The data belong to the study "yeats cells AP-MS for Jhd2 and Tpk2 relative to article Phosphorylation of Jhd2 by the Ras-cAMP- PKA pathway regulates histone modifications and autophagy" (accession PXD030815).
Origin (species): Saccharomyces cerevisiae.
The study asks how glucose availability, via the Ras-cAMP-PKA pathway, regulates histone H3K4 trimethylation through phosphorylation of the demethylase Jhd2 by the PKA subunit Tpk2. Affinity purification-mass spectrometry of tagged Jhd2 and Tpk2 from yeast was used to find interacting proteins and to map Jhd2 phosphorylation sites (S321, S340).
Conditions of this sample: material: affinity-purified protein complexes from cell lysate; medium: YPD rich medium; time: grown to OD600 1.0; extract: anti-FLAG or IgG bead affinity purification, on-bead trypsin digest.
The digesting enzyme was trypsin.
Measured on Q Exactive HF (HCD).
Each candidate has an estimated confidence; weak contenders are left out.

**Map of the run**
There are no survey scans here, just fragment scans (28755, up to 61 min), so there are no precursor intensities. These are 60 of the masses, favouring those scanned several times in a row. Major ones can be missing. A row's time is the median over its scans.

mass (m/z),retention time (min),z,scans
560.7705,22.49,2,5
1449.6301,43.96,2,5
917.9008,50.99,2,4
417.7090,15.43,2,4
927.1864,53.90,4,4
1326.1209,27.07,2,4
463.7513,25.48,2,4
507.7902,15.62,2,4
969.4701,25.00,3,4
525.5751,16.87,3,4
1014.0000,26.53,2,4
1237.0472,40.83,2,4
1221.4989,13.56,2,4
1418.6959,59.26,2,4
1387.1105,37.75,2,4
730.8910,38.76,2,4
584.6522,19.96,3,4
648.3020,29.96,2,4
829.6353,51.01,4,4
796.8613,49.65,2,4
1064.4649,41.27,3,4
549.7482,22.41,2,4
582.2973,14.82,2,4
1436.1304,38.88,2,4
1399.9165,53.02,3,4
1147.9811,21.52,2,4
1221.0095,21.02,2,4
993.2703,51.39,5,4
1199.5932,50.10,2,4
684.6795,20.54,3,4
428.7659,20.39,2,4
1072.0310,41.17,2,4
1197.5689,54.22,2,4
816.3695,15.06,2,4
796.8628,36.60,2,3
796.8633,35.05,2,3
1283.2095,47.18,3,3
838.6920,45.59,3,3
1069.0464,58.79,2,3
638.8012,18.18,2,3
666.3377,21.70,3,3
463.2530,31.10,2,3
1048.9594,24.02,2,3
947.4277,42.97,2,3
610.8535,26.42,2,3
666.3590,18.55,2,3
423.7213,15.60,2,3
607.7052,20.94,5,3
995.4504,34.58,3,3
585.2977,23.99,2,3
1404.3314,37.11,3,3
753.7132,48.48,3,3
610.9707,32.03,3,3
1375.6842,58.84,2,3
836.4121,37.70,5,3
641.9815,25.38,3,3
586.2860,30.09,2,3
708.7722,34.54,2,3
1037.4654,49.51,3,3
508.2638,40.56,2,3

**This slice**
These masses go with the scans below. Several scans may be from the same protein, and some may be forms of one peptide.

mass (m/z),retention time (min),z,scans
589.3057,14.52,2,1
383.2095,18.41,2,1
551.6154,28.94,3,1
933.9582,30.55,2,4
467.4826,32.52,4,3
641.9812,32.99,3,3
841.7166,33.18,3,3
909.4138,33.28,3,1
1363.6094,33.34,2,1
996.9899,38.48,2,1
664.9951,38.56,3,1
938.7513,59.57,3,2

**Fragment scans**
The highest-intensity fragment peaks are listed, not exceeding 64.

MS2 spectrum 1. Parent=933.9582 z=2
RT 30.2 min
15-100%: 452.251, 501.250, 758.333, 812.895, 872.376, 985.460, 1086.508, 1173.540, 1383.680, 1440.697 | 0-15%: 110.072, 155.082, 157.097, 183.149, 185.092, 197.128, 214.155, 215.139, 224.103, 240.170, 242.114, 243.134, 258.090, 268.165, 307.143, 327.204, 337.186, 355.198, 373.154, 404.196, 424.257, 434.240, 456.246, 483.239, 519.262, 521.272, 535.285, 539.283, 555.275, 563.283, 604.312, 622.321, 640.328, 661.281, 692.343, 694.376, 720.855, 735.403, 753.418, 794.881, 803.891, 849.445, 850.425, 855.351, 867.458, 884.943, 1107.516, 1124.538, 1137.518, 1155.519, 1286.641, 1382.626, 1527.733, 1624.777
Ions assigned:
int(GP) 155.082
int(PS-CO) 157.097
int(PS) 185.092
a2 215.139
int(PSG-H2O) 224.103
int(PSG) 242.114
b2 243.134
int(PC[Carbamidomethyl]) 258.090
int(GPI) 268.165
y2 307.143
int(SGPI) 355.198
y3 404.196
int(PSGPI) 452.251
y4-H2O 483.239
y4 501.250
int(PSGPIS) 539.283
b6-H2O 563.283
y5 661.281
y12^2+ 692.343
b7 694.376
y13^2+ 720.855
y6 758.333
y15-H2O^2+ 803.891
y15^2+ 812.895
y7-NH3 855.351
y7 872.376
y8 985.460
y9 1086.508
y10-H2O 1155.519
y10 1173.540
y12 1383.680
y13 1440.697
y14 1527.733
y15 1624.777
Rank 1: LEPSGPISTINPC[Carbamidomethyl]PPC[Carbamidomethyl]K - 99%

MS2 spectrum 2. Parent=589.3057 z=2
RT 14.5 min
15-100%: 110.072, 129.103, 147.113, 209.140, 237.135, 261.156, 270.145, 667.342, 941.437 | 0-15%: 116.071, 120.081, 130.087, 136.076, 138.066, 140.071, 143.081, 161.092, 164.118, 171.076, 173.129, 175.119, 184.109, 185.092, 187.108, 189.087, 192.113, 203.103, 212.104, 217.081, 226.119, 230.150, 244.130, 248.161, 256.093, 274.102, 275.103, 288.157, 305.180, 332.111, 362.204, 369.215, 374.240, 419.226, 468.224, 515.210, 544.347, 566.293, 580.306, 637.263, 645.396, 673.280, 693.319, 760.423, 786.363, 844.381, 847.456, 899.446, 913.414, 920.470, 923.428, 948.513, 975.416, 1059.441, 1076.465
Ions assigned:
y1-H2O 129.103
y1-NH3 130.087
y1 147.113
b2-H2O 212.104
y2-NH3 244.130
int(N[Deamidated]TG-H2O) 256.093
y2 261.156
int(N[Deamidated]TG) 274.102
y3 374.240
b5-H2O 515.210
y5 544.347
precursor-H2O^2+ 580.306
y6 645.396
b7-H2O 673.280
y7 760.423
b8-H2O 786.363
y8 847.456
b9-H2O 899.446
y9 948.513
Rank 1: QTTSN[Deamidated]TGLLNK - 99%
Protein: Ubiquitin carboxyl-terminal hydrolase RPN11 (RPN11, P43588)

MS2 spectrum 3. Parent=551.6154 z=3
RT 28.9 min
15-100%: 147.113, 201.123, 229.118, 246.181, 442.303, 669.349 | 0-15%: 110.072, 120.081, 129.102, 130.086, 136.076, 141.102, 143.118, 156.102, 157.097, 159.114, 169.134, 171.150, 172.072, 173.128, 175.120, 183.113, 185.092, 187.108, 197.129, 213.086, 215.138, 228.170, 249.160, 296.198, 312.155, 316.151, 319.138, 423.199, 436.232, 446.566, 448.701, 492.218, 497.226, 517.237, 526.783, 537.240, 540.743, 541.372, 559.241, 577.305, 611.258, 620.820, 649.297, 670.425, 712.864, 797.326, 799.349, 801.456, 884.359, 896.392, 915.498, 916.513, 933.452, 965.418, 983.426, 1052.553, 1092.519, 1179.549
Ions assigned:
immonium H 110.072
y1-H2O 129.102
y1-NH3 130.086
y1 147.113
int(SP-CO) 157.097
int(VP-CO) 169.134
y3^2+ 173.128
int(SP) 185.092
int(VP) 197.129
a2 201.123
y2-H2O 228.170
b2 229.118
y2 246.181
int(VPV) 296.198
b3 316.151
int(PSTH) 423.199
y4 442.303
y12^3+ 446.566
b9^2+ 492.218
y9^2+ 526.783
int(PSTHN) 537.240
y5 541.372
y10^2+ 577.305
y11^2+ 620.820
y12^2+ 669.349
y13^2+ 712.864
y7 801.456
y8 915.498
b9-H2O 965.418
b9 983.426
y9 1052.553
Rank 1: DLSPSTHNMEVPVVK - 99%
Protein: Eukaryotic translation initiation factor 5A-1 (HYP2, P23301)

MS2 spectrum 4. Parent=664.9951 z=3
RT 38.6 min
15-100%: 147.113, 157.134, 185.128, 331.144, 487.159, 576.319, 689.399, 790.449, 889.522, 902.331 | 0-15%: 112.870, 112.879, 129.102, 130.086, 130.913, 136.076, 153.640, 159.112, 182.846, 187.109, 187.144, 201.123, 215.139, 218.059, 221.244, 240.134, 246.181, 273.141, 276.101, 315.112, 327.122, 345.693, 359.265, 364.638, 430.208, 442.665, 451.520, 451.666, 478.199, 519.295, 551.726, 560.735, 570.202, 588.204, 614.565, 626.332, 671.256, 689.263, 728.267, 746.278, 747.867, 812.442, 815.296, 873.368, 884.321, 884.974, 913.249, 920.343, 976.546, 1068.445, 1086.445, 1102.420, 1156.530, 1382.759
Ions assigned:
y1-H2O 129.102
y1-NH3 130.086
y1 147.113
a2 157.134
int(SV-CO) 159.112
b2 185.128
int(SV) 187.109
int(TL-CO) 187.144
int(VT) 201.123
int(TL) 215.139
int(GC[Carbamidomethyl]) 218.059
y2 246.181
int(PGC[Carbamidomethyl]) 315.112
int(LGC[Carbamidomethyl]) 331.144
y3 359.265
int(GC[Carbamidomethyl]LV) 430.208
int(PGC[Carbamidomethyl]GD) 487.159
y4 519.295
y5 576.319
int(PGC[Carbamidomethyl]GDT) 588.204
y6 689.399
y15^2+ 747.867
y7 790.449
b9 873.368
y8 889.522
y9 976.546
b12-H2O 1086.445
Rank 1: LAPGC[Carbamidomethyl]GDTTGSSVTLGC[Carbamidomethyl]LVK - 99%

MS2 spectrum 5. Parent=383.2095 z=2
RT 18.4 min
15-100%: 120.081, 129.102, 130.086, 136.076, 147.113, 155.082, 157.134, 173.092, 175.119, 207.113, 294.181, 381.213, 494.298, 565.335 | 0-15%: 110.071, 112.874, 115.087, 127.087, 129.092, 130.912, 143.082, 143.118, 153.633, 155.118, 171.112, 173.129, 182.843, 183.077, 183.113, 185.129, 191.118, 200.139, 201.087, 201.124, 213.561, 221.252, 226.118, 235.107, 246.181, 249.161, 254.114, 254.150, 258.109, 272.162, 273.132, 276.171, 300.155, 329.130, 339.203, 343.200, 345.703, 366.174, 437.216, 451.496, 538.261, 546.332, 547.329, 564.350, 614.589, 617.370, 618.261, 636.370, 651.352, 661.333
Ions assigned:
int(AA-CO) 115.087
immonium F 120.081
y1-H2O 129.102
y1-NH3 130.086
int(AA) 143.082
y1 147.113
int(AI-CO) 157.134
a2 173.092
int(IS-CO) 173.129
b2-H2O 183.077
int(IS-H2O) 183.113
int(AI) 185.129
b2 201.087
int(IS) 201.124
int(SF-CO) 207.113
int(SF) 235.107
b3-H2O 254.114
int(AIS-H2O) 254.150
int(AIS) 272.162
y2-H2O 276.171
y2 294.181
int(AAIS) 343.200
y3 381.213
y4 494.298
y5-H2O 547.329
y5 565.335
y6 636.370
Rank 1: EAAISFK - 99%
Protein: Eukaryotic translation initiation factor 5A-1 (HYP2, P23301) (or a close relative)

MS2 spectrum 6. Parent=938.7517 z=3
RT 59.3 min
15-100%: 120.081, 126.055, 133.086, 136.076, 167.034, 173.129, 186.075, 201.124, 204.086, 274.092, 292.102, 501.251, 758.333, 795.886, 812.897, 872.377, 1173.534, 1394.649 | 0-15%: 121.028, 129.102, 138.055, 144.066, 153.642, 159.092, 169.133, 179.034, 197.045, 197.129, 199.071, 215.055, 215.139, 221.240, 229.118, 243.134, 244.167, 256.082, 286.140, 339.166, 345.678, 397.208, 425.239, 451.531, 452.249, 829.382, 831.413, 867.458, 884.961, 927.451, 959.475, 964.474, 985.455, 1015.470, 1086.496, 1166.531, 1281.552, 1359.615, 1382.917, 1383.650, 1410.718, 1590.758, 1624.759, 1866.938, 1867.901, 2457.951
Ions assigned:
y1-H2O 129.102
HexNAc fragment 138.055
HexNAc fragment 144.066
int(IS-CO) 173.129
HexNAc-H2O 186.075
int(IS) 201.124
HexNAc 204.086
a2 215.139
b2 243.134
NeuAc-H2O 274.092
NeuAc 292.102
int(PSGP) 339.166
int(PSGPI) 452.249
y4 501.251
y6 758.333
y15^2+ 812.897
y7 872.377
y8 985.455
y9 1086.496
y10 1173.534
y12 1383.650
y15 1624.759
Y0 1866.938
Rank 1: LEPSGPISTINPC[Carbamidomethyl]PPC[Carbamidomethyl]K with O-linked sugar of composition HexNAc1Hex1NeuAc2 (+947.323 Da); the site is not settled - 90%

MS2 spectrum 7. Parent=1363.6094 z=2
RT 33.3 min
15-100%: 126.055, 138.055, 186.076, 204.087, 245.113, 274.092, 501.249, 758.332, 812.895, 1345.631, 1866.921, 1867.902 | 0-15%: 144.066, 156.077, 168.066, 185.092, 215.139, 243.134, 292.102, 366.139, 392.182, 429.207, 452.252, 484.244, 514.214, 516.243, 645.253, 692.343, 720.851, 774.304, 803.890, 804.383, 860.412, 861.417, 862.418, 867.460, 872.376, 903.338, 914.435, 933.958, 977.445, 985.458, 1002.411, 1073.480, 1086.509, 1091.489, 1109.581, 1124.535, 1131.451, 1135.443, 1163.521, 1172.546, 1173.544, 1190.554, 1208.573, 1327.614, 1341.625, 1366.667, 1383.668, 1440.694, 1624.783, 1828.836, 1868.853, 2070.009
Ions assigned:
HexNAc fragment 138.055
HexNAc fragment 144.066
HexNAc-2H2O 168.066
int(PS) 185.092
HexNAc-H2O 186.076
HexNAc 204.087
a2 215.139
b2 243.134
NeuAc-H2O 274.092
NeuAc 292.102
HexHexNAc 366.139
int(PSGPI) 452.252
b5 484.244
y4 501.249
y12^2+ 692.343
y13^2+ 720.851
y6 758.332
y15-H2O^2+ 803.890
y15-NH3^2+ 804.383
y15^2+ 812.895
y7 872.376
Y0^2+ 933.958
y8 985.458
y9 1086.509
b11 1109.581
y10 1173.544
b13 1366.667
y12 1383.668
y13 1440.694
y15 1624.783
Y0 1866.921
Y1 2070.009
Rank 1: LEPSGPISTINPC[Carbamidomethyl]PPC[Carbamidomethyl]K + O-linked sugar of composition HexNAc2Hex1NeuAc1 (+859.307 Da) (site open) - 90%

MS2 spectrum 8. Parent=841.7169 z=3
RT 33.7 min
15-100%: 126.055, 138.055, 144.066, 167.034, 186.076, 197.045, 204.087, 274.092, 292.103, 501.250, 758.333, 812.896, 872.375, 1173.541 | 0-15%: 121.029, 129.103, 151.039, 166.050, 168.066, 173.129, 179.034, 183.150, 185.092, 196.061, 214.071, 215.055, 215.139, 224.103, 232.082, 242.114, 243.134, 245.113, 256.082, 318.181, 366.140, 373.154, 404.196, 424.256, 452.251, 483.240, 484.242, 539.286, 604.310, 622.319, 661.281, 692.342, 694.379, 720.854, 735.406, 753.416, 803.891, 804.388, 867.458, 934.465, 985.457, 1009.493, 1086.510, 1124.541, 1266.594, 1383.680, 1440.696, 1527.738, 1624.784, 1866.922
Ions assigned:
y1-H2O 129.103
HexNAc fragment 138.055
HexNAc fragment 144.066
HexNAc-2H2O 168.066
int(PS) 185.092
HexNAc-H2O 186.076
HexNAc 204.087
a2 215.139
int(PSG-H2O) 224.103
int(PSG) 242.114
b2 243.134
NeuAc-H2O 274.092
NeuAc 292.103
HexHexNAc 366.140
y3 404.196
int(PSGPI) 452.251
y4-H2O 483.240
b5 484.242
y4 501.250
int(PSGPIS) 539.286
y5 661.281
y12^2+ 692.342
b7 694.379
y13^2+ 720.854
y6 758.333
y15-H2O^2+ 803.891
y15-NH3^2+ 804.388
y15^2+ 812.896
y7 872.375
y8 985.457
y9 1086.510
y10 1173.541
y12 1383.680
y13 1440.696
y14 1527.738
y15 1624.784
Y0 1866.922
Rank 1: LEPSGPISTINPC[Carbamidomethyl]PPC[Carbamidomethyl]K plus O-linked sugar of composition HexNAc1Hex1NeuAc1 (+656.228 Da), site not determined - 90%

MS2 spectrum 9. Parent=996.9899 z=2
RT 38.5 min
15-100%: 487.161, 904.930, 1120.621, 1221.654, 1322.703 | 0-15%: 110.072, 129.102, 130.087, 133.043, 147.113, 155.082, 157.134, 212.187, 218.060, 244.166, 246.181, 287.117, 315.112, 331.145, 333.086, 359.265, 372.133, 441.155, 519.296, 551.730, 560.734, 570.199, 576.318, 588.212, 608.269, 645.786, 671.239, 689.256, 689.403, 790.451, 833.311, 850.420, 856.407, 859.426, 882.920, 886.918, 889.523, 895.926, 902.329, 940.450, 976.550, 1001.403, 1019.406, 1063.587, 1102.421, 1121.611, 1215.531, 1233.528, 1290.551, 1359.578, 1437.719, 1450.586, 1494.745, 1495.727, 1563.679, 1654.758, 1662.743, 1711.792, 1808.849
The same neutral mass as scan 4, at another charge and at about the same time. Shared peaks include scan 4's y2, y3, y4, y5, y6, y7, y8 and y9.
Ions assigned:
y1-H2O 129.102
y1-NH3 130.087
immonium C(cam) 133.043
y1 147.113
int(PG) 155.082
a2 157.134
int(GC[Carbamidomethyl]) 218.060
y2 246.181
int(PGC[Carbamidomethyl]) 315.112
int(LGC[Carbamidomethyl]) 331.145
int(C[Carbamidomethyl]GD) 333.086
y3 359.265
int(PGC[Carbamidomethyl]G) 372.133
int(PGC[Carbamidomethyl]GD) 487.161
y4 519.296
y5 576.318
int(PGC[Carbamidomethyl]GDT) 588.212
y6 689.403
y7 790.451
y17^2+ 856.407
y8 889.523
y18-H2O^2+ 895.926
y18^2+ 904.930
y19^2+ 940.450
y9 976.550
y10 1063.587
y12 1221.654
y13 1322.703
y14 1437.719
y15 1494.745
y17 1711.792
y18 1808.849
Rank 1: LAPGC[Carbamidomethyl]GDTTGSSVTLGC[Carbamidomethyl]LVK - 99%

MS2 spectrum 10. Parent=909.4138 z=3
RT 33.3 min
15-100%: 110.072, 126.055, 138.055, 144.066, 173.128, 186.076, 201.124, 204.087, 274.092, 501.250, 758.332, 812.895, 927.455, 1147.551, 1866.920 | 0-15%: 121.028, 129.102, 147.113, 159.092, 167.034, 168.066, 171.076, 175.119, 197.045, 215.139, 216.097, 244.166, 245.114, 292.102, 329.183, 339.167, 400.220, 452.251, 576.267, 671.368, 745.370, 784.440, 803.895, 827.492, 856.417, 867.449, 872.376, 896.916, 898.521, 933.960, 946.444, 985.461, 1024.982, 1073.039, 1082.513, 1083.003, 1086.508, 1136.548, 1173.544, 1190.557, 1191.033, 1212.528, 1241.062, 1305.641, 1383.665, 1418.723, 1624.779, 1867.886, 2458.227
Ions assigned:
y1-H2O 129.102
HexNAc fragment 138.055
HexNAc fragment 144.066
y1 147.113
HexNAc-2H2O 168.066
int(IS-CO) 173.128
HexNAc-H2O 186.076
int(IS) 201.124
HexNAc 204.087
a2 215.139
NeuAc-H2O 274.092
NeuAc 292.102
int(TIN) 329.183
int(PSGP) 339.167
int(PSGPI) 452.251
y4 501.250
y6 758.332
y15-H2O^2+ 803.895
y15^2+ 812.895
y7 872.376
Y0^2+ 933.960
y8 985.461
y9 1086.508
y10 1173.544
y12 1383.665
y15 1624.779
Y0 1866.920
Rank 1: LEPSGPISTINPC[Carbamidomethyl]PPC[Carbamidomethyl]K + O-linked sugar of composition HexNAc2Hex1NeuAc1 (+859.307 Da) (site open) - 90%

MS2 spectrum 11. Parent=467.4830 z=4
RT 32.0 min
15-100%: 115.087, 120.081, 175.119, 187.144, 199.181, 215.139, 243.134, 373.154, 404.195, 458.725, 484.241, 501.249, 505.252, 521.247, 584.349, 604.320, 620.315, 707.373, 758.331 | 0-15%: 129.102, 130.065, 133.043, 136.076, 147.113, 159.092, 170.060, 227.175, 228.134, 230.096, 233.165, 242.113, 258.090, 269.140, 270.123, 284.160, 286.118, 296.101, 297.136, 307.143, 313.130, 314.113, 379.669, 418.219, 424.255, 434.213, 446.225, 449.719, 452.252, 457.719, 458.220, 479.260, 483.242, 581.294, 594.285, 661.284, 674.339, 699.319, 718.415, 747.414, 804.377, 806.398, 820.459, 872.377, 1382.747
The same neutral mass as scan 1, in a different charge state, but 2 min later. Shared peaks include that scan's b2, y2, y3, y4, y5, y6 and y7.
Ions assigned:
y1-H2O 129.102
immonium C(cam) 133.043
y1 147.113
a2 215.139
int(PSG) 242.113
b2 243.134
y2 307.143
y6^2+ 379.669
y3 404.195
int(PSGPI) 452.252
y4-H2O 483.242
b5 484.241
y4 501.249
b6 581.294
y5 661.284
y6 758.331
y15-NH3^2+ 804.377
y7 872.377
Rank 1: LEPSGPISTINPC[Carbamidomethyl]PPC[Carbamidomethyl]K - 99%

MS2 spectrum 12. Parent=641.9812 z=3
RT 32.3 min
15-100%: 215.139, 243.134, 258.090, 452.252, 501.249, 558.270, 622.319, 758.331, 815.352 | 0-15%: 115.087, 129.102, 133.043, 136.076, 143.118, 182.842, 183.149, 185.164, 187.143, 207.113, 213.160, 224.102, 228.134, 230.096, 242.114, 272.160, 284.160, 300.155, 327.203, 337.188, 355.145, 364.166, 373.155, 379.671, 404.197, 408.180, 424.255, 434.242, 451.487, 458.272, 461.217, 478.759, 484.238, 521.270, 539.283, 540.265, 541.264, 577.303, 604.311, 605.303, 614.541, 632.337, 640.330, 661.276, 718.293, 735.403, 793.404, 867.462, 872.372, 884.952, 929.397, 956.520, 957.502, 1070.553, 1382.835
Relative to scan 11, the neutral mass is about 57.02 Da heavier. Shared peaks include that scan's y3, y4, y5, y6, y6^2+ and y7. Shifted by that mass: that scan's b2 to 300.155, b5 to 541.264.
Ions assigned:
y1-H2O 129.102
immonium C(cam) 133.043
a1 143.118
int(PSG-H2O) 224.102
int(PSG) 242.114
a2 272.160
b2 300.155
int(PC[Carbamidomethyl]P) 355.145
y6^2+ 379.671
y3 404.197
int(PSGPI) 452.252
b4 484.238
y4 501.249
int(PSGPIS) 539.283
b5 541.264
y5 661.276
y6 758.331
y7 872.372
Rank 1: [Carbamidomethyl]-LEPSGPISTINPC[Carbamidomethyl]PPC[Carbamidomethyl]K - 50%; else LE[Carbamidomethyl]PSGPISTINPC[Carbamidomethyl]PPC[Carbamidomethyl]K - 10%; else another sequence or form - 40%

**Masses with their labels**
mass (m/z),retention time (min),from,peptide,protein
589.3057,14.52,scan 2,QTTSN[Deamidated]TGLLNK,RPN11
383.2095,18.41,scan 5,EAAISFK,HYP2 (or a close relative)
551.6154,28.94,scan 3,DLSPSTHNMEVPVVK,HYP2
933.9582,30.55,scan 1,LEPSGPISTINPC[Carbamidomethyl]PPC[Carbamidomethyl]K,-
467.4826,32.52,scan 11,LEPSGPISTINPC[Carbamidomethyl]PPC[Carbamidomethyl]K,-
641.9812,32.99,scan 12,[Carbamidomethyl]-LEPSGPISTINPC[Carbamidomethyl]PPC[Carbamidomethyl]K (uncertain),-
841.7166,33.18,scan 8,LEPSGPISTINPC[Carbamidomethyl]PPC[Carbamidomethyl]K with O-linked sugar of composition HexNAc1Hex1NeuAc1 (+656.228 Da); the site is not settled,-
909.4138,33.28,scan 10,"LEPSGPISTINPC[Carbamidomethyl]PPC[Carbamidomethyl]K plus O-linked sugar of composition HexNAc2Hex1NeuAc1 (+859.307 Da), site not determined",-
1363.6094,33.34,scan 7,"LEPSGPISTINPC[Carbamidomethyl]PPC[Carbamidomethyl]K and O-linked sugar of composition HexNAc2Hex1NeuAc1 (+859.307 Da), position not fixed by the fragments",-
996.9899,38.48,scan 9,LAPGC[Carbamidomethyl]GDTTGSSVTLGC[Carbamidomethyl]LVK,-
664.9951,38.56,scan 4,LAPGC[Carbamidomethyl]GDTTGSSVTLGC[Carbamidomethyl]LVK,-
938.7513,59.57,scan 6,LEPSGPISTINPC[Carbamidomethyl]PPC[Carbamidomethyl]K with O-linked sugar of composition HexNAc1Hex1NeuAc2 (+947.323 Da) (unlocalised),-

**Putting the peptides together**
- Scans 3 and 5: 2 peptides of Eukaryotic translation initiation factor 5A-1 (HYP2, P23301). These scans cover residues 72-86 and 145-151 of its 157 residues. 1 of the peptides could also come from a close relative.